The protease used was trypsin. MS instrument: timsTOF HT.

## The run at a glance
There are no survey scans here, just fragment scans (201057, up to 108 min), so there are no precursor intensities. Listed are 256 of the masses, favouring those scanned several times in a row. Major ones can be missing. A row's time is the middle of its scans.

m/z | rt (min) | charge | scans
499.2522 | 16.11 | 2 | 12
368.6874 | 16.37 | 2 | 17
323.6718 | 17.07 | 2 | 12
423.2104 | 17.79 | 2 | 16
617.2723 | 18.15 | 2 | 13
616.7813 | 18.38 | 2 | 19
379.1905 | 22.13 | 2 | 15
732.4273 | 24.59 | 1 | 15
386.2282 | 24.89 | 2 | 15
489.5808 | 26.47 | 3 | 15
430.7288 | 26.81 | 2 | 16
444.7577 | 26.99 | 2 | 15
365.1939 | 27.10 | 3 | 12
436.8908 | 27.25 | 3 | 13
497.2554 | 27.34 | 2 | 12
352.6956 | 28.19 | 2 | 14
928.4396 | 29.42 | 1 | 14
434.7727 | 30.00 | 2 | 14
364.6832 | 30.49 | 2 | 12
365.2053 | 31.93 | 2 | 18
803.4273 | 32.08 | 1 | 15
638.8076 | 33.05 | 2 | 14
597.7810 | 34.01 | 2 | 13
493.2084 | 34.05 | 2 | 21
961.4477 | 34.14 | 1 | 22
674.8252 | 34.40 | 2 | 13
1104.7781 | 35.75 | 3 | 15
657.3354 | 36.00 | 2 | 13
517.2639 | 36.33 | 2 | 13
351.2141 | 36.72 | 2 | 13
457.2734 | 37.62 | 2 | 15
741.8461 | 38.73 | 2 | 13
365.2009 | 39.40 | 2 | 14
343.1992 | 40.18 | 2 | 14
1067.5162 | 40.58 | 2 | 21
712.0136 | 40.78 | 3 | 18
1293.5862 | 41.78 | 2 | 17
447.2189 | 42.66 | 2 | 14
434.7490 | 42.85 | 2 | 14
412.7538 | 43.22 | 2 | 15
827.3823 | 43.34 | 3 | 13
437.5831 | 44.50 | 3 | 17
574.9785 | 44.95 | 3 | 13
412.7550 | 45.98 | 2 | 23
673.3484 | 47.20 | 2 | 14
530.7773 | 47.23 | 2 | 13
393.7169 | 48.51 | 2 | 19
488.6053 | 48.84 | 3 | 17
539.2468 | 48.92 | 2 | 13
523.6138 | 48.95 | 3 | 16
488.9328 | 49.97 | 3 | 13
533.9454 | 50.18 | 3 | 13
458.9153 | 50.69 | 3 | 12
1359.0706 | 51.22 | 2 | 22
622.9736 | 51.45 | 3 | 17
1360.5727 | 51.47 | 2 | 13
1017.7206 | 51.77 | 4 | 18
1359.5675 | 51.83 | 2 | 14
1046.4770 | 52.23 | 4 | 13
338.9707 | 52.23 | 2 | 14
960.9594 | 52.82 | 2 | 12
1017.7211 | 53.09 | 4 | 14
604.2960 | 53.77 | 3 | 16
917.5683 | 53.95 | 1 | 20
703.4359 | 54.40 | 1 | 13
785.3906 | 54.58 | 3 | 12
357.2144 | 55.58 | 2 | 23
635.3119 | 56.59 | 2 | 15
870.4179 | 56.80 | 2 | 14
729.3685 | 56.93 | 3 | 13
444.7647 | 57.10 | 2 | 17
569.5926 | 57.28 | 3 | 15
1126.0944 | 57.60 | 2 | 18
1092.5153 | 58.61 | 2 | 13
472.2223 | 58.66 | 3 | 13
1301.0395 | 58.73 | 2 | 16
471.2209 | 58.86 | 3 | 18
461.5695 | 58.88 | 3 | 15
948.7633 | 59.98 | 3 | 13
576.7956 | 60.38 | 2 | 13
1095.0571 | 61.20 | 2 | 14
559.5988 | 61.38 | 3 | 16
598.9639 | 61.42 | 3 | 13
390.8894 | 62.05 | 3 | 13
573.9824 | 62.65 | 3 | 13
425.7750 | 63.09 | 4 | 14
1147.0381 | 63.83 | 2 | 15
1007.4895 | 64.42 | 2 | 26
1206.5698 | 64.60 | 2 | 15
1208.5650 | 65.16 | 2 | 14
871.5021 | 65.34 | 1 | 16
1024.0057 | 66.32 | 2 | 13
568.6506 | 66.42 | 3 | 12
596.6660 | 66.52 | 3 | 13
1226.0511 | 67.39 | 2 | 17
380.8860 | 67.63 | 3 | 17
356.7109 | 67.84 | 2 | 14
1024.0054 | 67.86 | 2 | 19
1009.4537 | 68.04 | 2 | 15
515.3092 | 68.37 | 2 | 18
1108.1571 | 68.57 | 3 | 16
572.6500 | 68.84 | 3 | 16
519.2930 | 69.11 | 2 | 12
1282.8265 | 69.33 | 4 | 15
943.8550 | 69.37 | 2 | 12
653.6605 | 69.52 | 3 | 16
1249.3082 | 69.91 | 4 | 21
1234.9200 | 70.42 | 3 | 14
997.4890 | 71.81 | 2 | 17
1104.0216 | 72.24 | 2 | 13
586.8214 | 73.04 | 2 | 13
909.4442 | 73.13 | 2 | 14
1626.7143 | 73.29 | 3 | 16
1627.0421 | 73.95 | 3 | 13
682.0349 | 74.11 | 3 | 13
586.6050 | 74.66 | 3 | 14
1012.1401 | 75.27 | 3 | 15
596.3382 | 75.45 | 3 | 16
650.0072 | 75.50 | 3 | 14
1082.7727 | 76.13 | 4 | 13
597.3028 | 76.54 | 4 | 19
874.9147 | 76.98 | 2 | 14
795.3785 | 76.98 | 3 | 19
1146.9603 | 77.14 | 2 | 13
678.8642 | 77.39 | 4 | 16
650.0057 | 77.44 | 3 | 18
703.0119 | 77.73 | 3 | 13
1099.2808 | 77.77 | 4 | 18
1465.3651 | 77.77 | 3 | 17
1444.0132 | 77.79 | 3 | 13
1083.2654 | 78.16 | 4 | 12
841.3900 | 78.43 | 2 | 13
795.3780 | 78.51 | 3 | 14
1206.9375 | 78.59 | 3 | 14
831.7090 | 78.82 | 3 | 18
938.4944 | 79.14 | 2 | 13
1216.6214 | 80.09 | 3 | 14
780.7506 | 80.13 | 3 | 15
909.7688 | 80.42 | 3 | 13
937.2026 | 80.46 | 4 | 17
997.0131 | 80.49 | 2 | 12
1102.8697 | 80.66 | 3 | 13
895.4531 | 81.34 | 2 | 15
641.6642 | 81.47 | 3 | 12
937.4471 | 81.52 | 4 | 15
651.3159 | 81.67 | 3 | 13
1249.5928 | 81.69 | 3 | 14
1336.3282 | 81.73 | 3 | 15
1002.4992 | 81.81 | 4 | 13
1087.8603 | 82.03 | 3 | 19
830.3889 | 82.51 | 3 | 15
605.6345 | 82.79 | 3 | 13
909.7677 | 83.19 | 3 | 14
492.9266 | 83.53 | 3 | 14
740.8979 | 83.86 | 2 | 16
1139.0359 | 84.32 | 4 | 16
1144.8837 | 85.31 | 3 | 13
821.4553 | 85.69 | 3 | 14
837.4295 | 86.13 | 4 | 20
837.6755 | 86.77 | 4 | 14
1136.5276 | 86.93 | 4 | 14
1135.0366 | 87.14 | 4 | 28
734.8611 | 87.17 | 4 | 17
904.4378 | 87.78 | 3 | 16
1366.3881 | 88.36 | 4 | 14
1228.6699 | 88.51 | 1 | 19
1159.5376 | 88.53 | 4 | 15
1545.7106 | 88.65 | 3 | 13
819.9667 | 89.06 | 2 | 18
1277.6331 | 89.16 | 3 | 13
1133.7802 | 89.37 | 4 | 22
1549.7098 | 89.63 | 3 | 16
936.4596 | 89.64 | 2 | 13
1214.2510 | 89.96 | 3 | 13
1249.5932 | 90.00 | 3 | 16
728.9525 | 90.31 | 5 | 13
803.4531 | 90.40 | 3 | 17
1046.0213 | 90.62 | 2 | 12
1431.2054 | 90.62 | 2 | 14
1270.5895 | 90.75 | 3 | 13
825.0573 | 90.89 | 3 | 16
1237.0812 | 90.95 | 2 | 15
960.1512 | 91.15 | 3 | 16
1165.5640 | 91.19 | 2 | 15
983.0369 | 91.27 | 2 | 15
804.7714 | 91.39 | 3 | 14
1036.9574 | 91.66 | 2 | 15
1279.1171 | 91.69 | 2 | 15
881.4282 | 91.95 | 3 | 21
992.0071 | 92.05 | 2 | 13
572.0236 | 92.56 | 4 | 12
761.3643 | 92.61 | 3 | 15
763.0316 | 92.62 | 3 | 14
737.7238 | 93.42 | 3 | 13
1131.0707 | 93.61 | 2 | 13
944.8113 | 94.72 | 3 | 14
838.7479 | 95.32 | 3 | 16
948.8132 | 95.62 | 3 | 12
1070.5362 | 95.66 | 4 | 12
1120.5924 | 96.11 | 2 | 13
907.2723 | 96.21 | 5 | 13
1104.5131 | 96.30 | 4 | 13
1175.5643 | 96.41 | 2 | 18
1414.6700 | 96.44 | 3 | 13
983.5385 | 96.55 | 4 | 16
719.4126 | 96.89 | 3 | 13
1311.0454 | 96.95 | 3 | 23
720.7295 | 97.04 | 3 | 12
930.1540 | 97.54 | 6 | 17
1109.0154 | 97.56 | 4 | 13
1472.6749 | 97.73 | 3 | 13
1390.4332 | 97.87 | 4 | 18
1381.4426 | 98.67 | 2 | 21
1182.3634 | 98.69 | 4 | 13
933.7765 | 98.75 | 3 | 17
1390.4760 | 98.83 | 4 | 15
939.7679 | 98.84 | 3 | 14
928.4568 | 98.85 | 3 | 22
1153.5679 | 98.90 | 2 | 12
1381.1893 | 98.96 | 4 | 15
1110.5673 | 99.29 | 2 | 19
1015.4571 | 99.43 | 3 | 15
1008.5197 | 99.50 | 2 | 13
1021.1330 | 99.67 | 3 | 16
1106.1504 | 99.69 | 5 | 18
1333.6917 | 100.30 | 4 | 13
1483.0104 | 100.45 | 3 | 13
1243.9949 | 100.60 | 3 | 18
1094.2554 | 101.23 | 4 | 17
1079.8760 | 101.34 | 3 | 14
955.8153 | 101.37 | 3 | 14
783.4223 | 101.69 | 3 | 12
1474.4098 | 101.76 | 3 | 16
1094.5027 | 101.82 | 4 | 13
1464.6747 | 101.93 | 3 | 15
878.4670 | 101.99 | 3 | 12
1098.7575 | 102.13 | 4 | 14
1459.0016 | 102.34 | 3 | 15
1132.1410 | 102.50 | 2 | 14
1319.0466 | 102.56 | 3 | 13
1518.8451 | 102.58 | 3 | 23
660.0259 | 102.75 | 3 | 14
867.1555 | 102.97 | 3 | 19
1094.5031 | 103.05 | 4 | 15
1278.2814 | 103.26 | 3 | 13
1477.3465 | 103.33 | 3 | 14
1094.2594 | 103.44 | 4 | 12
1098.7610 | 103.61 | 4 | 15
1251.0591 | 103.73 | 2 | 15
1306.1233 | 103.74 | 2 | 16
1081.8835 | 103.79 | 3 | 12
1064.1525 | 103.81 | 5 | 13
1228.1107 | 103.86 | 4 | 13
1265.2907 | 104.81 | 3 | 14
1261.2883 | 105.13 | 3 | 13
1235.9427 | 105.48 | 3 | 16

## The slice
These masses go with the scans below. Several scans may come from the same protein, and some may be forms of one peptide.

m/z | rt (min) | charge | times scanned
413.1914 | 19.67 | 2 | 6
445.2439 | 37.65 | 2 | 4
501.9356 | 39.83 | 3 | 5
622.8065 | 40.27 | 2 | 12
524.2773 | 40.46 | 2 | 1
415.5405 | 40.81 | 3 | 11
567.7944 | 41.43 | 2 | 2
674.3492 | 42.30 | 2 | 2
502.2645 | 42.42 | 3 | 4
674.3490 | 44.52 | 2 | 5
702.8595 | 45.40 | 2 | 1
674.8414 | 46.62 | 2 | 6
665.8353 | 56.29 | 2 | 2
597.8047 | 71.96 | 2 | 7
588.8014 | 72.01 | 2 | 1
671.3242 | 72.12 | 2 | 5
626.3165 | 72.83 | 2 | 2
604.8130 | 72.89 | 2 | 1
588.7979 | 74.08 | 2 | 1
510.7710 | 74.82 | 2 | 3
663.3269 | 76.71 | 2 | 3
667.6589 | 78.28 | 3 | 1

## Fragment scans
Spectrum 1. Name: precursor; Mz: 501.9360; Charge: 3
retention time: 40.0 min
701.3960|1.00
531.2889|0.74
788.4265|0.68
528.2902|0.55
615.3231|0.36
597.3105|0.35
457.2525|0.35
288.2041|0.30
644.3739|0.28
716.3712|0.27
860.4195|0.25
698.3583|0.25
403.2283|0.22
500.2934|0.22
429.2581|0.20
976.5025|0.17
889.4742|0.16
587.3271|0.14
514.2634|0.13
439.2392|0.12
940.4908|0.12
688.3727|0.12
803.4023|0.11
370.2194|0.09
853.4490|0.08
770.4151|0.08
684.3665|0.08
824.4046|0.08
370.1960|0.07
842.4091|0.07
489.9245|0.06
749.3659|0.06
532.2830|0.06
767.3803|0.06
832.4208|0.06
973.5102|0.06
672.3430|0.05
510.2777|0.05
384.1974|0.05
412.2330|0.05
Explained peaks: y2 at 288.2041, y3 at 403.2283, y4 at 531.2889, y5 at 644.3739, y6 at 701.3960, y7 at 788.4265, y8 at 889.4742, y9 at 976.5025, b3 at 370.2194, b4 at 457.2525, b5 at 528.2902, b6 at 615.3231, b7 at 716.3712, b8 at 803.4023, b9 at 860.4195, b10 at 973.5102, y4-NH3 at 514.2634, y6-NH3 at 684.3665, y7-H2O at 770.4151, b4-H2O at 439.2392, b5-H2O at 510.2777, b6-H2O at 597.3105, b7-H2O at 698.3583, b9-H2O at 842.4091, a4 at 429.2581, a5 at 500.2934, a6 at 587.3271, a7 at 688.3727
Peptide call: RVNSASTSGLQDLR (confident, 99%)

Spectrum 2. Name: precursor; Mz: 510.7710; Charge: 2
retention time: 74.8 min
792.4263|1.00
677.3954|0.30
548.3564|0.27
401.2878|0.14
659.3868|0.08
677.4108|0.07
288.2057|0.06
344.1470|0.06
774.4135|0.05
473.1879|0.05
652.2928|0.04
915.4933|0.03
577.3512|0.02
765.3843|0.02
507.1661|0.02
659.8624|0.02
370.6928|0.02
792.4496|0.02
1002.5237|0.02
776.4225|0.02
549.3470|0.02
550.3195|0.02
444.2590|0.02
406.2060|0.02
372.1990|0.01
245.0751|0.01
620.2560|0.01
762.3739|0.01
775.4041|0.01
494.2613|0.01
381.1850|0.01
Explained peaks: y2 at 288.2057, y3 at 401.2878, y4 at 548.3564, y5 at 677.3954, y6 at 792.4263, b3 at 344.1470, b4 at 473.1879, b5 at 620.2560, y5-H2O at 659.3868, y6-H2O at 774.4135, y6-NH3 at 775.4041, y7-H2O++ at 444.2590, internal-DE at 245.0751
Peptide call: DLDEFILR (confident, 99%)

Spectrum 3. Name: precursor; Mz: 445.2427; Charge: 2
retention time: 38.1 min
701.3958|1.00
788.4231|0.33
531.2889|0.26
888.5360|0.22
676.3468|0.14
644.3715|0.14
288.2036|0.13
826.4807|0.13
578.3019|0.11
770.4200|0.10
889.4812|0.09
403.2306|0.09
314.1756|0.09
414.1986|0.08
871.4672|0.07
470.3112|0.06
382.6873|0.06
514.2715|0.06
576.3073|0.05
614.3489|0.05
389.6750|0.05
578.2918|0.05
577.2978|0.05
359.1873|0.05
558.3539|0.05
Compared with scan 1, this peptide measures about 614.32 Da lighter. Recurring here: that scan's y2, y3, y4, y5, y6 and y7. Moved by the same mass: scan 1's b10 to 359.1873 (b4 here).
Explained peaks: y2 at 288.2036, y3 at 403.2306, y4 at 531.2889, y5 at 644.3715, y6 at 701.3958, y7 at 788.4231, b4 at 359.1873, y5-NH3++ at 314.1756, y7-H2O at 770.4200, internal-GLQD at 414.1986
Peptide call: TSGLQDLR (confident, 99%)

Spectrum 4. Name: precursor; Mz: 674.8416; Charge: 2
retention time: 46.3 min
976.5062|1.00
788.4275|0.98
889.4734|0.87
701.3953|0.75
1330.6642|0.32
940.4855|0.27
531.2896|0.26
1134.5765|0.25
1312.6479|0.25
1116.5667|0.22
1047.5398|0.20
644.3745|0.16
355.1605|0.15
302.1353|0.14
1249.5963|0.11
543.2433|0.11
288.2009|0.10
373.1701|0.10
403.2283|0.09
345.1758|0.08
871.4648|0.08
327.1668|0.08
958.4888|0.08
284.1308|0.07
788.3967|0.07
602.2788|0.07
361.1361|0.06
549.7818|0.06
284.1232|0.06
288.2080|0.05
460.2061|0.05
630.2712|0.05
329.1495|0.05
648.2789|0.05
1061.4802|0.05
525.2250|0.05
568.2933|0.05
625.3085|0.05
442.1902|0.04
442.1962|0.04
Compared with scan 1, the neutral mass is about 155.12 Da lighter. The peaks in common include that scan's y2, y3, y4, y5, y6, y7, y8 and y9. Moved by the same mass: scan 1's b4 to 302.1353 (b3 here), b5 to 373.1701 (b4 here), b6 to 460.2061 (b5 here), b8 to 648.2789 (b7 here).
Explained peaks: y2 at 288.2009, y3 at 403.2283, y4 at 531.2896, y5 at 644.3745, y6 at 701.3953, y7 at 788.4275, y8 at 889.4734, y9 at 976.5062, y10 at 1047.5398, y11 at 1134.5765, y12 at 1249.5963, y12++ at 625.3085, b3 at 302.1353, b4 at 373.1701, b5 at 460.2061, b7 at 648.2789, b11 at 1061.4802, y8-H2O at 871.4648, y9-H2O at 958.4888, y11-H2O at 1116.5667, b3-H2O at 284.1232, b4-H2O at 355.1605, b5-H2O at 442.1962, b6-H2O at 543.2433, b7-H2O at 630.2712, a4 at 345.1758, internal-N[+0.9840]SAS at 361.1361
Peptide call: VN[+0.9840]SASTSGLQDLR (confident, 99%)

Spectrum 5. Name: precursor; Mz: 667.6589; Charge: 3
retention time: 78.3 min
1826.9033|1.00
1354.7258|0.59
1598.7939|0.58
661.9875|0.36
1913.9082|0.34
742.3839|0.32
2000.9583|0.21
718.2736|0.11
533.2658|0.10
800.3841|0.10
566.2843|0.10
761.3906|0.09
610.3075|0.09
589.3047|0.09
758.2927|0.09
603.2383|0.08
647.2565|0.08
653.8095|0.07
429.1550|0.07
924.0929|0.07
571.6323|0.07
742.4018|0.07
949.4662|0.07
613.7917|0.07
Explained peaks: y5 at 533.2658, y11 at 1354.7258, y12++ at 742.3839, y13 at 1598.7939, y15 at 1826.9033, b6 at 647.2565, prec-NH3+++ at 661.9875, prec at 2000.9583
Peptide call: SSDLDEFILRYEADTAR (fairly confident, 90%)

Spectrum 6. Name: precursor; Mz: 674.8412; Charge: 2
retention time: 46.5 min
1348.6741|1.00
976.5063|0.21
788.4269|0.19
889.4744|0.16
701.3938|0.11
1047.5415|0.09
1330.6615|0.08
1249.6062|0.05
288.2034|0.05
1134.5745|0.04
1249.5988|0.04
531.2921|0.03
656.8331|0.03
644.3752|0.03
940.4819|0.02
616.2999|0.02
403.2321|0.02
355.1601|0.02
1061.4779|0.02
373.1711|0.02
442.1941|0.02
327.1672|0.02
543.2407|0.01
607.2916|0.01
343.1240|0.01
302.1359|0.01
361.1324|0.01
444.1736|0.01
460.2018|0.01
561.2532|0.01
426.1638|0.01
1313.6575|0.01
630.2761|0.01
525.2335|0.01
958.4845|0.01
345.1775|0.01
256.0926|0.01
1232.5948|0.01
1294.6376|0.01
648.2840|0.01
Same precursor as scan 4 and at about the same time. Recurring here: that scan's y5, y6, y7, y8, y9, y10, y11 and y12.
Explained peaks: y2 at 288.2034, y3 at 403.2321, y4 at 531.2921, y5 at 644.3752, y6 at 701.3938, y7 at 788.4269, y8 at 889.4744, y9 at 976.5063, y10 at 1047.5415, y11 at 1134.5745, y12 at 1249.5988, b3 at 302.1359, b4 at 373.1711, b5 at 460.2018, b6 at 561.2532, b7 at 648.2840, b11 at 1061.4779, y9-H2O at 958.4845, y12-NH3 at 1232.5948, y12-H2O++ at 616.2999, b4-H2O at 355.1601, b5-H2O at 442.1941, b6-H2O at 543.2407, b7-H2O at 630.2761, a4 at 345.1775, prec at 1348.6741
Peptide call: VN[+0.9840]SASTSGLQDLR (confident, 99%)

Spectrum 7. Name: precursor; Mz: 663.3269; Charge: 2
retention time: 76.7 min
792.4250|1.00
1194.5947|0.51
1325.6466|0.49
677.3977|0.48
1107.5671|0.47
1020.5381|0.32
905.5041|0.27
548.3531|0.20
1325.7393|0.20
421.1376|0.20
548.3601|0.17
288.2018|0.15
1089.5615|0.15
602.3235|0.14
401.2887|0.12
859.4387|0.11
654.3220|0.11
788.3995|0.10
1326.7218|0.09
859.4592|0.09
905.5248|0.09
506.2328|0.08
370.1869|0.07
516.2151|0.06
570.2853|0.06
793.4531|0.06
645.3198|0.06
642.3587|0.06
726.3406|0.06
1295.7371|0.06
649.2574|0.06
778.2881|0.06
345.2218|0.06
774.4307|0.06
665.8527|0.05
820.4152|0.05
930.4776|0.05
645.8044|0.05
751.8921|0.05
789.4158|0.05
Compared with scan 2, the neutral mass is about 305.11 Da heavier. Recurring here: that scan's y2, y3, y4, y5 and y6. Moved by the same mass: that scan's b3 to 649.2574 (b6 here), b4 to 778.2881 (b7 here).
Explained peaks: y2 at 288.2018, y3 at 401.2887, y4 at 548.3531, y5 at 677.3977, y6 at 792.4250, y7 at 905.5041, y8 at 1020.5381, y9 at 1107.5671, y10 at 1194.5947, b4 at 421.1376, b6 at 649.2574, b7 at 778.2881, y9-H2O at 1089.5615, b5-H2O at 516.2151, prec-H2O++ at 654.3220, prec at 1325.6466
Peptide call: MSSDLDEFILR (confident, 99%)

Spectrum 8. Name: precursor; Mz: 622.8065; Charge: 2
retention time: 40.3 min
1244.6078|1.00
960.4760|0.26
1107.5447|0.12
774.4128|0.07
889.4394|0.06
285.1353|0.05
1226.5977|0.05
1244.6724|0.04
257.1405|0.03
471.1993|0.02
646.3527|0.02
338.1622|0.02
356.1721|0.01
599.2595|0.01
Explained peaks: y6 at 646.3527, y8 at 774.4128, y9 at 889.4394, y10 at 960.4760, y11 at 1107.5447, b2 at 285.1353, b3 at 356.1721, b4 at 471.1993, b6 at 599.2595, b3-H2O at 338.1622, a2 at 257.1405, prec at 1244.6078
Peptide call: HFADGAATELGR (fairly confident, 90%)

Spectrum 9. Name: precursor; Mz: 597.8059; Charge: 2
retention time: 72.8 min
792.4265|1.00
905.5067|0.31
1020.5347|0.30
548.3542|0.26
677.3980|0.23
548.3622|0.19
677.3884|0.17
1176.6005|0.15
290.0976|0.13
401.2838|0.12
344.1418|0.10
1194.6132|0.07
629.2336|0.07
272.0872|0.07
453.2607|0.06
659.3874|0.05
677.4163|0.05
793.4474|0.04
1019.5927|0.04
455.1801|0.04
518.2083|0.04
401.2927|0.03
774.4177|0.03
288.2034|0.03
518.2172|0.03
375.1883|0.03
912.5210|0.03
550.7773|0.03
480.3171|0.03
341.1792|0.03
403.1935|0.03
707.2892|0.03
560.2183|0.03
Against scan 7, the neutral mass is about 131.04 Da lighter. The peaks in common include that scan's y2, y3, y4, y5, y6, y7 and y8. Shifted by that mass: scan 7's b4 to 290.0976 (b3 here), b6 to 518.2083 (b5 here).
Explained peaks: y2 at 288.2034, y3 at 401.2838, y4 at 548.3542, y5 at 677.3980, y6 at 792.4265, y7 at 905.5067, y7++ at 453.2607, y8 at 1020.5347, b3 at 290.0976, b5 at 518.2083, y5-H2O at 659.3874, y6-H2O at 774.4177, b3-H2O at 272.0872, internal-DLD at 344.1418
Peptide call: SSDLDEFILR (confident, 99%)

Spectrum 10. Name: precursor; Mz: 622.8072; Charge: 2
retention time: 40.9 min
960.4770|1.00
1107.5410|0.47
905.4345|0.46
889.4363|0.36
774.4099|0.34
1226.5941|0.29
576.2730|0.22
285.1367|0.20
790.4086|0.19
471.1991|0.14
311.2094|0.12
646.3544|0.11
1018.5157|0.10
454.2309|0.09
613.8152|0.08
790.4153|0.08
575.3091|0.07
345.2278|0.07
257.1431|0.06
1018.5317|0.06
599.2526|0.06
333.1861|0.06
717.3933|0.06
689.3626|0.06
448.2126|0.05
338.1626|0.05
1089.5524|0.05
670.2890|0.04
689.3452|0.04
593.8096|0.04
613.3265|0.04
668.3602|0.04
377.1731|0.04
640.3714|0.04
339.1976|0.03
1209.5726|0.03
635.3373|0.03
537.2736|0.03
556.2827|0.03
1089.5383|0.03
Same precursor as scan 8. Recurring here: that scan's b2, b4, b6, y6, y8, y9, y10 and y11.
Explained peaks: y3 at 345.2278, y5 at 575.3091, y6 at 646.3544, y7 at 717.3933, y8 at 774.4099, y9 at 889.4363, y10 at 960.4770, y11 at 1107.5410, b2 at 285.1367, b4 at 471.1991, b6 at 599.2526, b7 at 670.2890, y11-H2O at 1089.5383, b3-H2O at 338.1626, b8-H2O++ at 377.1731, a2 at 257.1431
Peptide call: HFADGAATELGR (confident, 99%)

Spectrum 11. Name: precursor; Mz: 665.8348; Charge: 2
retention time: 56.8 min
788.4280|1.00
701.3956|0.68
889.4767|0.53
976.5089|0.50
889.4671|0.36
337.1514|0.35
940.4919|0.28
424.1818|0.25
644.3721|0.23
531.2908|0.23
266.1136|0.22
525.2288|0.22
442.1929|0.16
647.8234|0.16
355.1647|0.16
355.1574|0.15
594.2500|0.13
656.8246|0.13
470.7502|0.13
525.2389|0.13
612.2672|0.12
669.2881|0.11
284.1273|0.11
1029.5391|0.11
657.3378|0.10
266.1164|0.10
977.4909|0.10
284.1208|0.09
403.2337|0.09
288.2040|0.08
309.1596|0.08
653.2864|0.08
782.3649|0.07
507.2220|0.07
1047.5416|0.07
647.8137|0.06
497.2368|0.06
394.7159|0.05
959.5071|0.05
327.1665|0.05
Compared with scan 6, the neutral mass is about 18.01 Da lighter. Shared peaks include that scan's y3, y4, y5, y6, y7, y8, y9 and y10. Moved by the same mass: that scan's b3 to 284.1208, b4 to 355.1647, b5 to 442.1929.
Explained peaks: y2 at 288.2040, y3 at 403.2337, y4 at 531.2908, y5 at 644.3721, y6 at 701.3956, y7 at 788.4280, y7++ at 394.7159, y8 at 889.4767, y9 at 976.5089, y10 at 1047.5416, b3 at 284.1208, b4 at 355.1647, b5 at 442.1929, y10-H2O at 1029.5391, b3-H2O at 266.1136, b4-H2O at 337.1514, b5-H2O at 424.1818, b6-H2O at 525.2288, b7-H2O at 612.2672, b8-H2O at 669.2881, b9-H2O at 782.3649, a4 at 327.1665, prec-H2O++ at 656.8246
Peptide call: VN[-17.0265]SASTSGLQDLR (leaning, 70%)

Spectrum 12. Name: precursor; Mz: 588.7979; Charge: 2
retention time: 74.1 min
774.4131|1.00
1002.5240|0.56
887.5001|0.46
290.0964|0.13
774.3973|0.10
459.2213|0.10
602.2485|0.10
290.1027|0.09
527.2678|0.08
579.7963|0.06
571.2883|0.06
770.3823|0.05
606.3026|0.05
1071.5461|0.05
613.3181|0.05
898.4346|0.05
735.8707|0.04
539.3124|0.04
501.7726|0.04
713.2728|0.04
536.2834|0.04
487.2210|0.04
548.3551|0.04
Explained peaks: y4 at 548.3551, y6 at 774.4131, y7 at 887.5001, y8 at 1002.5240, b3 at 290.0964, y9-H2O at 1071.5461, y9-H2O++ at 536.2834, prec-H2O++ at 579.7963, internal-LD[-18.0106]EF at 487.2210
Peptide call: SSDLD[-18.0106]EFILR (doubtful, 25%) or SSDLDE[-18.0106]FILR (doubtful, 15%)

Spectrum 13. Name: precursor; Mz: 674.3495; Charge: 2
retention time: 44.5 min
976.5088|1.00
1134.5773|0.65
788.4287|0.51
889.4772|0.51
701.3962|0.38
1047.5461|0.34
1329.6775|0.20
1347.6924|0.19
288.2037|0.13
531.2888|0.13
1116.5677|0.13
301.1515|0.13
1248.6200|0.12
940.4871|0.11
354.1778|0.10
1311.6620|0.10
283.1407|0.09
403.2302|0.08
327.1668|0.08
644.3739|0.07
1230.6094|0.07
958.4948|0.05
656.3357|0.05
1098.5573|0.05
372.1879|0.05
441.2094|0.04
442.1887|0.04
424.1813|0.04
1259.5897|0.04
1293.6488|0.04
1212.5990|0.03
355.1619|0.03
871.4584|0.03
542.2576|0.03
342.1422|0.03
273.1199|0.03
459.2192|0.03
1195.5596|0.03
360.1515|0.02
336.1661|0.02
Against scan 6, this peptide measures about 0.98 Da lighter. Recurring here: scan 6's y4, y5, y6, y7, y8, y9, y10 and y11. Moved by the same mass: that scan's b3 to 301.1515, b4 to 372.1879, b5 to 459.2192, y12 to 1248.6200.
Explained peaks: y2 at 288.2037, y3 at 403.2302, y4 at 531.2888, y5 at 644.3739, y6 at 701.3962, y7 at 788.4287, y8 at 889.4772, y9 at 976.5088, y10 at 1047.5461, y11 at 1134.5773, y12 at 1248.6200, b3 at 301.1515, b4 at 372.1879, b5 at 459.2192, y8-H2O at 871.4584, y9-H2O at 958.4948, y11-H2O at 1116.5677, y12-H2O at 1230.6094, b3-H2O at 283.1407, b4-H2O at 354.1778, b4-NH3 at 355.1619, b5-H2O at 441.2094, b6-H2O at 542.2576, prec at 1347.6924, internal-NSA at 273.1199, internal-NSAS at 360.1515
Peptide call: VNSASTSGLQDLR (confident, 99%)

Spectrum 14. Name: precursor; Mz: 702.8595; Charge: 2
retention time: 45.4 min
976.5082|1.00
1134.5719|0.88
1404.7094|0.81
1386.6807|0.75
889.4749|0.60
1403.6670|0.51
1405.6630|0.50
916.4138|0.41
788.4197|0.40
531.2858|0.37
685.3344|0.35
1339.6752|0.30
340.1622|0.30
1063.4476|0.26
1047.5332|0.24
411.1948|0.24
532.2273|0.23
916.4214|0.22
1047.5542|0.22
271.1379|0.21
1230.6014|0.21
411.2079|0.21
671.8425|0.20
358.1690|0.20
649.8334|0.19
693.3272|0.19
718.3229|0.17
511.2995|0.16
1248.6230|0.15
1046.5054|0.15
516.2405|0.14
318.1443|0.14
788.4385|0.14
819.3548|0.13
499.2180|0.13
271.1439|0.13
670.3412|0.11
Against scan 13, this peptide measures about 57.02 Da heavier. Shared peaks include that scan's y4, y7, y8, y9, y10, y11 and y12. Shifted by that mass: that scan's b3 to 358.1690, b5 to 516.2405.
Explained peaks: y4 at 531.2858, y7 at 788.4197, y8 at 889.4749, y9 at 976.5082, y10 at 1047.5332, y11 at 1134.5719, y12 at 1248.6230, b2 at 271.1379, b3 at 358.1690, b5 at 516.2405, b12 at 1230.6014, b3-H2O at 340.1622, b4-H2O at 411.1948, b5-NH3 at 499.2180, prec at 1404.7094
Peptide call: [+57.0215]-VNSASTSGLQDLR (fairly confident, 85%)

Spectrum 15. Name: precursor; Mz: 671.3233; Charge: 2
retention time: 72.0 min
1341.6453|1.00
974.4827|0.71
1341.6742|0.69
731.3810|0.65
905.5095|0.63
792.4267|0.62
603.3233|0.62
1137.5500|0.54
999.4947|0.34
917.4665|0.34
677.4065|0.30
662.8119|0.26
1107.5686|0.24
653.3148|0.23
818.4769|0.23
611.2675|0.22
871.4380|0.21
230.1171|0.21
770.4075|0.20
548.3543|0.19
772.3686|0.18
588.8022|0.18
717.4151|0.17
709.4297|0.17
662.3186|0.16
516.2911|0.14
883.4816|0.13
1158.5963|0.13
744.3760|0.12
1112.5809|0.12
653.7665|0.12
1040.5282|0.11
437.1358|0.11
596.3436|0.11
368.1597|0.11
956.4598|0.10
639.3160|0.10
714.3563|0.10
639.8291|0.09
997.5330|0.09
Compared with scan 7, the neutral mass is about 15.99 Da heavier. Recurring here: that scan's y4, y5, y6, y7 and y9. Moved by the same mass: scan 7's b4 to 437.1358.
Explained peaks: y4 at 548.3543, y5 at 677.4065, y6 at 792.4267, y7 at 905.5095, y9 at 1107.5686, b4 at 437.1358, y10-H2O++ at 588.8022, prec-H2O++ at 662.3186, prec-NH3++ at 662.8119, prec at 1341.6453
Peptide call: M[+15.9949]SSDLDEFILR (confident, 99%)

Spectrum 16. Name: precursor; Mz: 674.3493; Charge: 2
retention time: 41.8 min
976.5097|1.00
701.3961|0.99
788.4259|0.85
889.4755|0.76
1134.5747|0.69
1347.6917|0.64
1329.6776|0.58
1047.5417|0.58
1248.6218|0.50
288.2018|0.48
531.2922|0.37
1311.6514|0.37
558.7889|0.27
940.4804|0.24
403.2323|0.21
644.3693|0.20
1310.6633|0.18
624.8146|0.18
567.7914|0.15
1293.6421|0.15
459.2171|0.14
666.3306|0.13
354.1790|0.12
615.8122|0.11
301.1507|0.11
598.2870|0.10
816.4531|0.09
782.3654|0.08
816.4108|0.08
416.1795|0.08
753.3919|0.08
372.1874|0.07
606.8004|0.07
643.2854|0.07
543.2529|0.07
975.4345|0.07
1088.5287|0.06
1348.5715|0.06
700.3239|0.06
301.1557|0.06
Same precursor as scan 13, but 3 min earlier. Shared peaks include scan 13's y5, y6, y7, y8, y9, y10, y11 and y12.
Explained peaks: y2 at 288.2018, y3 at 403.2323, y4 at 531.2922, y5 at 644.3693, y6 at 701.3961, y7 at 788.4259, y8 at 889.4755, y9 at 976.5097, y10 at 1047.5417, y11 at 1134.5747, y11++ at 567.7914, y12 at 1248.6218, y12++ at 624.8146, b3 at 301.1507, b4 at 372.1874, b5 at 459.2171, y11-H2O++ at 558.7889, y12-H2O++ at 615.8122, b4-H2O at 354.1790, prec at 1347.6917
Peptide call: VNSASTSGLQDLR (confident, 99%)

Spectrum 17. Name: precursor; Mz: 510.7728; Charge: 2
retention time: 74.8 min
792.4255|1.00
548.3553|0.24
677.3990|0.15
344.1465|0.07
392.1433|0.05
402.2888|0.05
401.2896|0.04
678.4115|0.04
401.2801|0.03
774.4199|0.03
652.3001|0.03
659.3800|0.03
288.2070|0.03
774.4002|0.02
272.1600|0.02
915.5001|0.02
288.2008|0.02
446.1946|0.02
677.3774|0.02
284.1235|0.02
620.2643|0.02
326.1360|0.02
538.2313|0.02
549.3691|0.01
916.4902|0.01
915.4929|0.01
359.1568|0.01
The same precursor as scan 2 and at about the same time. Shared peaks include that scan's b3, b5, y2, y3, y4, y5 and y6.
Explained peaks: y2 at 288.2008, y3 at 401.2896, y4 at 548.3553, y5 at 677.3990, y6 at 792.4255, b3 at 344.1465, b5 at 620.2643, y5-H2O at 659.3800, y6-H2O at 774.4199, b3-H2O at 326.1360, internal-DEF at 392.1433
Peptide call: DLDEFILR (confident, 99%)

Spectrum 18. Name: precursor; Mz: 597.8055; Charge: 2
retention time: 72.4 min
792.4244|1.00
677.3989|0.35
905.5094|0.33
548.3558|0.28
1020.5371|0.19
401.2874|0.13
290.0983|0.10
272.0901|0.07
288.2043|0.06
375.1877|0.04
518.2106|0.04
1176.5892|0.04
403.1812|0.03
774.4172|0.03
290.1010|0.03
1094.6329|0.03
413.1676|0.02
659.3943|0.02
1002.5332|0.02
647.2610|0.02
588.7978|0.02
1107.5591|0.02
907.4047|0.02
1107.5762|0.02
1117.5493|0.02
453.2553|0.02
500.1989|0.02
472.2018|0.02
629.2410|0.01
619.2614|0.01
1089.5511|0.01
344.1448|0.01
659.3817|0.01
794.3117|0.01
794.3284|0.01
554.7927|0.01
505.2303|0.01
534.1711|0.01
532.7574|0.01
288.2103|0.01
Same precursor as scan 9 and at about the same time. Recurring here: scan 9's y2, y3, y4, y5, y6, y7, y7++ and y8.
Explained peaks: y2 at 288.2043, y3 at 401.2874, y4 at 548.3558, y5 at 677.3989, y6 at 792.4244, y7 at 905.5094, y7++ at 453.2553, y8 at 1020.5371, y9 at 1107.5762, b3 at 290.0983, b4 at 403.1812, b5 at 518.2106, b7 at 794.3284, b8 at 907.4047, y5-H2O at 659.3817, y6-H2O at 774.4172, y8-H2O at 1002.5332, y9-H2O at 1089.5511, b3-H2O at 272.0901, b5-H2O at 500.1989, b6-H2O at 629.2410, a4 at 375.1877, prec-H2O++ at 588.7978, internal-DLD at 344.1448, internal-LDEF at 505.2303
Peptide call: SSDLDEFILR (confident, 99%)

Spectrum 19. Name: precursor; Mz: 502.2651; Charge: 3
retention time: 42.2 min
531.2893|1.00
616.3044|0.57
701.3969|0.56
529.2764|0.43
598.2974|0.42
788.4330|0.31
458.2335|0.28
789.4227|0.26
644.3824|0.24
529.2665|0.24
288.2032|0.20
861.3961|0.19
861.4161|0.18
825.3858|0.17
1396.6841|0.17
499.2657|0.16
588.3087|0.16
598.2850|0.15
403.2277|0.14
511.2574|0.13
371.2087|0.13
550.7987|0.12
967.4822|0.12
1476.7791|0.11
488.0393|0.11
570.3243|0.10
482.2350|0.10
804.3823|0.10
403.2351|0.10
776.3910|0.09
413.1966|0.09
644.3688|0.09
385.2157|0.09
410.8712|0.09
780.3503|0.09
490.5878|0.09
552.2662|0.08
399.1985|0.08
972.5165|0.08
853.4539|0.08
Compared with scan 1, the neutral mass is about 0.99 Da heavier. The peaks in common include that scan's y2, y3, y4, y5, y6 and y7. Moved by the same mass: that scan's b3 to 371.2087, b4 to 458.2335, b5 to 529.2764, b6 to 616.3044, b8 to 804.3823.
Explained peaks: y2 at 288.2032, y3 at 403.2277, y4 at 531.2893, y5 at 644.3688, y6 at 701.3969, y7 at 788.4330, b3 at 371.2087, b4 at 458.2335, b5 at 529.2764, b6 at 616.3044, b8 at 804.3823, b9 at 861.3961, y3-H2O at 385.2157, b5-H2O at 511.2574, b6-H2O at 598.2974, a6 at 588.3087, a8 at 776.3910
Peptide call: RVN[+0.9840]SASTSGLQDLR (fairly confident, 95%)

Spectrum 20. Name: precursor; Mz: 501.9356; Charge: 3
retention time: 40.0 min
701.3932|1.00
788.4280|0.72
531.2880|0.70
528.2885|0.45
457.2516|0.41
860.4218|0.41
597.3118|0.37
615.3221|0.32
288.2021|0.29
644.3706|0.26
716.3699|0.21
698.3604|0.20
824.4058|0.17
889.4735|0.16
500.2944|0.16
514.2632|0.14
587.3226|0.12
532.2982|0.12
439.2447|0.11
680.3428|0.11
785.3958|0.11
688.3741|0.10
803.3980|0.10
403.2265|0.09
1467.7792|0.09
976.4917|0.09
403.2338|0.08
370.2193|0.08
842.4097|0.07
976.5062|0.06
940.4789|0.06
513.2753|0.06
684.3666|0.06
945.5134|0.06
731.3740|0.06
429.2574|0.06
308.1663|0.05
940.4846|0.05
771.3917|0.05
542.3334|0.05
The same precursor as scan 1 and at about the same time. Recurring here: that scan's y2, y3, y4, y5, y6, y7, y8 and y9.
Explained peaks: y2 at 288.2021, y3 at 403.2265, y4 at 531.2880, y5 at 644.3706, y6 at 701.3932, y7 at 788.4280, y8 at 889.4735, y9 at 976.5062, b3 at 370.2193, b4 at 457.2516, b5 at 528.2885, b6 at 615.3221, b6++ at 308.1663, b7 at 716.3699, b8 at 803.3980, b9 at 860.4218, y4-H2O at 513.2753, y4-NH3 at 514.2632, y6-NH3 at 684.3666, y7-NH3 at 771.3917, b4-H2O at 439.2447, b6-H2O at 597.3118, b7-H2O at 698.3604, b8-H2O at 785.3958, b9-H2O at 842.4097, a4 at 429.2574, a5 at 500.2944, a6 at 587.3226, a7 at 688.3741
Peptide call: RVNSASTSGLQDLR (confident, 99%)

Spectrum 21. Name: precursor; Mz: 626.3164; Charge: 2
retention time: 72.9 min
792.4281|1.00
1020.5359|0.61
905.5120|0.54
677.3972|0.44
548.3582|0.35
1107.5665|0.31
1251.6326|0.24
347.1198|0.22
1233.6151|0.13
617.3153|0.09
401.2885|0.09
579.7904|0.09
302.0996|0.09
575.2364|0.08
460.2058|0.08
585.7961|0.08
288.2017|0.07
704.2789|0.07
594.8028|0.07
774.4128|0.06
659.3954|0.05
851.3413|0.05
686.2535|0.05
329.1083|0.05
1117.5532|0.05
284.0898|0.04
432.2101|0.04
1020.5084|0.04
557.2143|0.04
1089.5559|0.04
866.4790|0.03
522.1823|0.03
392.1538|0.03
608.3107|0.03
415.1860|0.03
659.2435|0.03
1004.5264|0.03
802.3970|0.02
Against scan 9, the neutral mass is about 57.02 Da heavier. Shared peaks include scan 9's y2, y3, y4, y5, y6, y7 and y8. Moved by the same mass: scan 9's b3 to 347.1198, b5 to 575.2364.
Explained peaks: y2 at 288.2017, y3 at 401.2885, y4 at 548.3582, y5 at 677.3972, y6 at 792.4281, y7 at 905.5120, y8 at 1020.5359, y9 at 1107.5665, b3 at 347.1198, b4 at 460.2058, b5 at 575.2364, b6 at 704.2789, b7 at 851.3413, y5-H2O at 659.3954, y6-H2O at 774.4128, y9-H2O at 1089.5559, b3-H2O at 329.1083, b5-H2O at 557.2143, b6-H2O at 686.2535, a4 at 432.2101, prec-H2O++ at 617.3153, prec at 1251.6326
Peptide call: [+57.0215]-SSDLDEFILR (fairly confident, 85%)

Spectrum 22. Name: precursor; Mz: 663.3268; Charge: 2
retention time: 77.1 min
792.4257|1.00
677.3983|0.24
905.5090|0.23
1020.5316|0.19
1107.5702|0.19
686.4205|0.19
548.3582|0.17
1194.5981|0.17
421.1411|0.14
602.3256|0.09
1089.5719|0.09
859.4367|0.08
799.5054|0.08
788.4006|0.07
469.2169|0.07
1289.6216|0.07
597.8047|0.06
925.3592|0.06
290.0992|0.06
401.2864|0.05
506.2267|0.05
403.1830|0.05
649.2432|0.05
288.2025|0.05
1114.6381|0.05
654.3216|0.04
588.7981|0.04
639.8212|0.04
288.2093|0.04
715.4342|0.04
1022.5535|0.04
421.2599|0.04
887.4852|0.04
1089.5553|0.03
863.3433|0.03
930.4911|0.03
The same precursor as scan 7 and at about the same time. Recurring here: that scan's y3, y4, y5, y6, y7, y8, y9 and y10.
Explained peaks: y2 at 288.2025, y3 at 401.2864, y4 at 548.3582, y5 at 677.3983, y6 at 792.4257, y7 at 905.5090, y8 at 1020.5316, y9 at 1107.5702, y10 at 1194.5981, y10++ at 597.8047, b4 at 421.1411, b6 at 649.2432, b8 at 925.3592, y9-H2O at 1089.5553, y10-H2O++ at 588.7981, prec-H2O++ at 654.3216, internal-SSD at 290.0992, internal-SSDL at 403.1830
Peptide call: MSSDLDEFILR (confident, 99%)

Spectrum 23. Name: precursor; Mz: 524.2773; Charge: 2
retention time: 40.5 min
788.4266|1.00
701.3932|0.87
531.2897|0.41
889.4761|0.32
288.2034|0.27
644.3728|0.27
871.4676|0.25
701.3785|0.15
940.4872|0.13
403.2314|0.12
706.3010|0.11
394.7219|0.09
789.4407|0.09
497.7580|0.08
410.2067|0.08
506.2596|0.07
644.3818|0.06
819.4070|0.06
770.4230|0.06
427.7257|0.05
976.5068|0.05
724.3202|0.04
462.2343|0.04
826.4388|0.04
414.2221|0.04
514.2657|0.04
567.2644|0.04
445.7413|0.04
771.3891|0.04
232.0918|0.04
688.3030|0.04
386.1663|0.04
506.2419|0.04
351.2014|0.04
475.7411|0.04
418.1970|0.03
Against scan 3, this peptide measures about 158.07 Da heavier. Shared peaks include that scan's y2, y3, y4, y5, y6 and y7.
Explained peaks: y2 at 288.2034, y3 at 403.2314, y4 at 531.2897, y5 at 644.3728, y6 at 701.3932, y6++ at 351.2014, y7 at 788.4266, y7++ at 394.7219, y8 at 889.4761, y9 at 976.5068, y4-NH3 at 514.2657, y7-H2O at 770.4230, y8-H2O at 871.4676, b5-H2O at 386.1663
Peptide call: ASTSGLQDLR (confident, 99%)

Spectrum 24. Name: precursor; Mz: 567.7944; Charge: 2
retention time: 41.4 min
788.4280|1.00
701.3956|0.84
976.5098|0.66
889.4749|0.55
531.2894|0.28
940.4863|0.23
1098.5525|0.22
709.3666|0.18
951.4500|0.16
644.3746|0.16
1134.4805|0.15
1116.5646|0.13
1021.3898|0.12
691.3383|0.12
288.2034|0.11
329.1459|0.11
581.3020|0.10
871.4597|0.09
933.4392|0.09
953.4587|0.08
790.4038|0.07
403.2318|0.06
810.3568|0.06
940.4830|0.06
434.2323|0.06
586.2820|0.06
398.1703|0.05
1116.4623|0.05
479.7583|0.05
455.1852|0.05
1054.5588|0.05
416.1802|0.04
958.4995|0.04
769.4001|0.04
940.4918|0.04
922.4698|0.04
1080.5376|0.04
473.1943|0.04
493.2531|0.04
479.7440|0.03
Against scan 23, the neutral mass is about 87.03 Da heavier. Recurring here: scan 23's y2, y3, y4, y5, y6, y7, y8 and y9.
Explained peaks: y2 at 288.2034, y3 at 403.2318, y4 at 531.2894, y5 at 644.3746, y6 at 701.3956, y7 at 788.4280, y8 at 889.4749, y9 at 976.5098, y8-H2O at 871.4597, y9-H2O at 958.4995, b4-H2O at 329.1459, b5-H2O at 416.1802, b7-H2O at 586.2820
Peptide call: SASTSGLQDLR (confident, 99%)

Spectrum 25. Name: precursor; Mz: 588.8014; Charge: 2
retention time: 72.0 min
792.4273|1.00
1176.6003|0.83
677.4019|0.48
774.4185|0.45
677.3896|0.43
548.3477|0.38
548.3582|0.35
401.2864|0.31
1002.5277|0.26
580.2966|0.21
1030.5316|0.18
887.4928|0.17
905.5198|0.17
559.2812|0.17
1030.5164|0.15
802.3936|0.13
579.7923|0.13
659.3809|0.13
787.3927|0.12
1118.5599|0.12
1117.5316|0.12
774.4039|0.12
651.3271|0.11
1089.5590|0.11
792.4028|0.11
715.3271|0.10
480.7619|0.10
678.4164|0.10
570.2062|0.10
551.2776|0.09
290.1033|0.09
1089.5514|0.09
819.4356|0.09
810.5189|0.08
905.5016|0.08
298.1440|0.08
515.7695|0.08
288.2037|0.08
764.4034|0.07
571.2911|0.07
Against scan 18, the neutral mass is about 18.01 Da lighter. The peaks in common include that scan's b3, y2, y3, y4 and y5. Moved by the same mass: that scan's y6 to 774.4185, y7 to 887.4928, y8 to 1002.5277, y9 to 1089.5590.
Explained peaks: y2 at 288.2037, y3 at 401.2864, y4 at 548.3582, y5 at 677.4019, y6 at 774.4185, y7 at 887.4928, y8 at 1002.5277, y9 at 1089.5590, b3 at 290.1033, y5-H2O at 659.3809, prec-H2O++ at 579.7923, prec-NH3++ at 580.2966
Peptide call: SSDLD[-18.0106]EFILR (tentative, 55%) or SSD[-18.0106]LDEFILR (doubtful, 30%)

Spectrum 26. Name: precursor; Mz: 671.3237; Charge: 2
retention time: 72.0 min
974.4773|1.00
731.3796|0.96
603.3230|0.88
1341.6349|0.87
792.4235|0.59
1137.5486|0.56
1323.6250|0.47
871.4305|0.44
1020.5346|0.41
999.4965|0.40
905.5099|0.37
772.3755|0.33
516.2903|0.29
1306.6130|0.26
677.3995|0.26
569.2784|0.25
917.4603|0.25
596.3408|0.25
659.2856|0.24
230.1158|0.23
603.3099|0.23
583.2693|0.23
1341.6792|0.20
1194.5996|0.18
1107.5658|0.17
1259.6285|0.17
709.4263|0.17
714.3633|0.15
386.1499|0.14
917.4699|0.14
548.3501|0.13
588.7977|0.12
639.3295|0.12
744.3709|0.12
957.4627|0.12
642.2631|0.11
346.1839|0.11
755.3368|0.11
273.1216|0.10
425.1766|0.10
Same precursor as scan 15 and at about the same time. The peaks in common include scan 15's y4, y5, y6, y7 and y9.
Explained peaks: y4 at 548.3501, y5 at 677.3995, y6 at 792.4235, y7 at 905.5099, y8 at 1020.5346, y9 at 1107.5658, y10 at 1194.5996, y10-H2O++ at 588.7977, prec at 1341.6349
Peptide call: M[+15.9949]SSDLDEFILR (confident, 99%)

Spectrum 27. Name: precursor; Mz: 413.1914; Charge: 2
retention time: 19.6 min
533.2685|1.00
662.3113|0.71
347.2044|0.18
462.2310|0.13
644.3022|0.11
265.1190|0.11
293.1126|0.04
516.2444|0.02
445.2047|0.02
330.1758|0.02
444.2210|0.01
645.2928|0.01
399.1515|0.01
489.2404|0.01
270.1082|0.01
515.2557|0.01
Explained peaks: y3 at 347.2044, y4 at 462.2310, y5 at 533.2685, y6 at 662.3113, b2 at 293.1126, y3-NH3 at 330.1758, y4-H2O at 444.2210, y4-NH3 at 445.2047, y5-H2O at 515.2557, y5-NH3 at 516.2444, y6-H2O at 644.3022, a2 at 265.1190
Peptide call: YEADTAR (confident, 99%)

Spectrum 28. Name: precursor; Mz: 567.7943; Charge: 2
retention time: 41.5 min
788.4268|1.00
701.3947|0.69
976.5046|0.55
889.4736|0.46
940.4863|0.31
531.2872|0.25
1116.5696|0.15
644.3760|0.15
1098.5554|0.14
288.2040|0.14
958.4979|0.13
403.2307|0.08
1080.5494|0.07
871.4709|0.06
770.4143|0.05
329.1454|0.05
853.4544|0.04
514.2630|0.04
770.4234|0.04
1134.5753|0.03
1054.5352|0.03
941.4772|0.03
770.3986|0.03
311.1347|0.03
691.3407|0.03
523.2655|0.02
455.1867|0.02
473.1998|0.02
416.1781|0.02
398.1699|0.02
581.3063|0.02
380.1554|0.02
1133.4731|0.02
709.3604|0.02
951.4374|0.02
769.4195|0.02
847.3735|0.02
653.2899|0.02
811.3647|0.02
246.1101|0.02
Same precursor as scan 24 and at about the same time. Shared peaks include scan 24's y2, y3, y4, y5, y6, y7, y8 and y9.
Explained peaks: y2 at 288.2040, y3 at 403.2307, y4 at 531.2872, y5 at 644.3760, y6 at 701.3947, y7 at 788.4268, y8 at 889.4736, y9 at 976.5046, b3 at 246.1101, b9 at 847.3735, y4-NH3 at 514.2630, y7-H2O at 770.4143, y8-H2O at 871.4709, y9-H2O at 958.4979, b4-H2O at 329.1454, b5-H2O at 416.1781, b6-H2O at 473.1998, prec at 1134.5753
Peptide call: SASTSGLQDLR (confident, 99%)

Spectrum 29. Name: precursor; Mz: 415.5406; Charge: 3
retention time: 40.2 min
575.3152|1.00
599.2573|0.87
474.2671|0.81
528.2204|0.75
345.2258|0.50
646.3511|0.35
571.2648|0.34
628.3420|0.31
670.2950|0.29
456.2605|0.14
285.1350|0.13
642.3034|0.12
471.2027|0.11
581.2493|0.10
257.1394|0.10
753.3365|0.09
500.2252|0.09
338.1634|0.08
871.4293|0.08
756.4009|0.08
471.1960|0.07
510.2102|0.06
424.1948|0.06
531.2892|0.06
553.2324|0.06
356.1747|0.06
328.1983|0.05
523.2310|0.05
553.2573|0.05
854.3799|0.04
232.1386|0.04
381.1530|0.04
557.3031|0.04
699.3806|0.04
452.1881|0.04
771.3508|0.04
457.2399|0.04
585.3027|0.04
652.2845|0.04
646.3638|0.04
Same neutral mass as scan 10, at another charge. Recurring here: that scan's b2, b4, b6, b7, y3, y5 and y6.
Explained peaks: y2 at 232.1386, y3 at 345.2258, y4 at 474.2671, y5 at 575.3152, y6 at 646.3511, b2 at 285.1350, b3 at 356.1747, b4 at 471.1960, b5 at 528.2204, b6 at 599.2573, b7 at 670.2950, y3-NH3 at 328.1983, y4-H2O at 456.2605, y4-NH3 at 457.2399, y5-H2O at 557.3031, y6-H2O at 628.3420, y7-H2O at 699.3806, y8-H2O at 756.4009, y9-H2O at 871.4293, b3-H2O at 338.1634, b5-H2O at 510.2102, b6-H2O at 581.2493, b7-H2O at 652.2845, b8-H2O at 753.3365, a2 at 257.1394, a5 at 500.2252, a6 at 571.2648, a7 at 642.3034
Peptide call: HFADGAATELGR (confident, 99%)

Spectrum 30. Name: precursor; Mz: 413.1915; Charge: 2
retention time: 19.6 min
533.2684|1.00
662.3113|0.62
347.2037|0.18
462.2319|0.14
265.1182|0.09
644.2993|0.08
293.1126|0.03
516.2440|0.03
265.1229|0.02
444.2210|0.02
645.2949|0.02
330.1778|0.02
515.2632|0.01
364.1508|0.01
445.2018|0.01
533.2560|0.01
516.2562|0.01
The same precursor as scan 27 and at about the same time. Recurring here: scan 27's b2, y3, y4, y5 and y6.
Explained peaks: y3 at 347.2037, y4 at 462.2319, y5 at 533.2684, y6 at 662.3113, b2 at 293.1126, b3 at 364.1508, y3-NH3 at 330.1778, y4-H2O at 444.2210, y4-NH3 at 445.2018, y5-H2O at 515.2632, y5-NH3 at 516.2440, y6-H2O at 644.2993, a2 at 265.1182
Peptide call: YEADTAR (confident, 99%)

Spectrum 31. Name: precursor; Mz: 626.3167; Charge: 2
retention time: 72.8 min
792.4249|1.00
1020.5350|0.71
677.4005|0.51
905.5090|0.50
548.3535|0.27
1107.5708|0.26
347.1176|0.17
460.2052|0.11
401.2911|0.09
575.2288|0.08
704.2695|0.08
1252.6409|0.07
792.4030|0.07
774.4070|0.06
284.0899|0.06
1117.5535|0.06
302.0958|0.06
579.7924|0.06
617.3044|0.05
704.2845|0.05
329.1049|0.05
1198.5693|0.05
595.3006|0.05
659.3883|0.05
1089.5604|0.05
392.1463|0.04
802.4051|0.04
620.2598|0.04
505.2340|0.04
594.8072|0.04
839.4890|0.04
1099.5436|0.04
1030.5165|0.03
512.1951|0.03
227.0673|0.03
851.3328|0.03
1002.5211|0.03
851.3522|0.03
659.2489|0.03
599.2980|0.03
The same precursor as scan 21 and at about the same time. Shared peaks include that scan's b7, y3, y4, y5, y6, y7, y8 and y9.
Explained peaks: y3 at 401.2911, y4 at 548.3535, y5 at 677.4005, y6 at 792.4249, y7 at 905.5090, y8 at 1020.5350, y9 at 1107.5708, b3 at 347.1176, b4 at 460.2052, b5 at 575.2288, b6 at 704.2695, b7 at 851.3328, y5-H2O at 659.3883, y6-H2O at 774.4070, y8-H2O at 1002.5211, y9-H2O at 1089.5604, b3-H2O at 329.1049, prec-H2O++ at 617.3044, internal-DEF at 392.1463
Peptide call: [+57.0215]-SSDLDEFILR (fairly confident, 85%)

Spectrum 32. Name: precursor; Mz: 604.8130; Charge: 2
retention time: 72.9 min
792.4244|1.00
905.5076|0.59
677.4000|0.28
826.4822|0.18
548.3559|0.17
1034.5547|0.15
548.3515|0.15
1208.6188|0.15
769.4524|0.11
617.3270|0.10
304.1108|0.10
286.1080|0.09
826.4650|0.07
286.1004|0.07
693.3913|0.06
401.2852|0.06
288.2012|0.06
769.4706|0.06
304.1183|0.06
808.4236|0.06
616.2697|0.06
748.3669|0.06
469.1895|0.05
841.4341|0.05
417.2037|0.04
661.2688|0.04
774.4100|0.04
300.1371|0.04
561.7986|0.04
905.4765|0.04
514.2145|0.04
Explained peaks: none
Peptide call: no peptide assigned

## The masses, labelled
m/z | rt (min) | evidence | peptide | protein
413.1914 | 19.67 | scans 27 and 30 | YEADTAR | Internal (Core) protein (A0A6M4B765)
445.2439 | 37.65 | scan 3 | TSGLQDLR | Internal (Core) protein (A0A6M4B765)
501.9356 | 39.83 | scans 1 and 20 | RVNSASTSGLQDLR | Internal (Core) protein (A0A6M4B765)
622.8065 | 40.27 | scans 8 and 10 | HFADGAATELGR | Internal (Core) protein (A0A6M4B765)
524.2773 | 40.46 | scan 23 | ASTSGLQDLR | Internal (Core) protein (A0A6M4B765)
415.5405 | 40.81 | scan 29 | HFADGAATELGR | Internal (Core) protein (A0A6M4B765)
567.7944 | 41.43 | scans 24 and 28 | SASTSGLQDLR | Internal (Core) protein (A0A6M4B765)
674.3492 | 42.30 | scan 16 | VNSASTSGLQDLR | Internal (Core) protein (A0A6M4B765)
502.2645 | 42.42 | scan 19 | RVN[+0.9840]SASTSGLQDLR | Internal (Core) protein (A0A6M4B765)
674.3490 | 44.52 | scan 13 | VNSASTSGLQDLR | Internal (Core) protein (A0A6M4B765)
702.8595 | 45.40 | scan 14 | [+57.0215]-VNSASTSGLQDLR | Internal (Core) protein (A0A6M4B765)
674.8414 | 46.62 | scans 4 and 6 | VN[+0.9840]SASTSGLQDLR | Internal (Core) protein (A0A6M4B765)
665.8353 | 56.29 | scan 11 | VN[-17.0265]SASTSGLQDLR (uncertain) | Internal (Core) protein (A0A6M4B765), if the peptide is right
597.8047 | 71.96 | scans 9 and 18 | SSDLDEFILR | Internal (Core) protein (A0A6M4B765)
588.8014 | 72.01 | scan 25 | SSDLD[-18.0106]EFILR (site uncertain) | Internal (Core) protein (A0A6M4B765)
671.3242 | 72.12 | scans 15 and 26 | M[+15.9949]SSDLDEFILR | Internal (Core) protein (A0A6M4B765)
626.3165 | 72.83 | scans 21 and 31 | [+57.0215]-SSDLDEFILR | Internal (Core) protein (A0A6M4B765)
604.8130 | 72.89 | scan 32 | unassigned | -
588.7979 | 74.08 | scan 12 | SSDLD[-18.0106]EFILR (only a guess) | Internal (Core) protein (A0A6M4B765), if the peptide is right
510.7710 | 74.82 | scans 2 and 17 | DLDEFILR | Internal (Core) protein (A0A6M4B765)
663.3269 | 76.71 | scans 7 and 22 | MSSDLDEFILR | Internal (Core) protein (A0A6M4B765)
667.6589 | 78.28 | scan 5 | SSDLDEFILRYEADTAR | Internal (Core) protein (A0A6M4B765)

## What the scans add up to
- Scans 1, 2, 3, 4, 5, 6, 7, 8, 9, 10, 13, 14, 15, 16, 17, 18, 19, 20, 21, 22, 23, 24, 25, 26, 27, 28, 29, 30 and 31: 11 peptides of Internal (Core) protein (A0A6M4B765, Pseudomonas phage Epa15). These scans cover residues 1-18 and 32-57 of its 858 residues. Scans 11 and 12 may belong here too.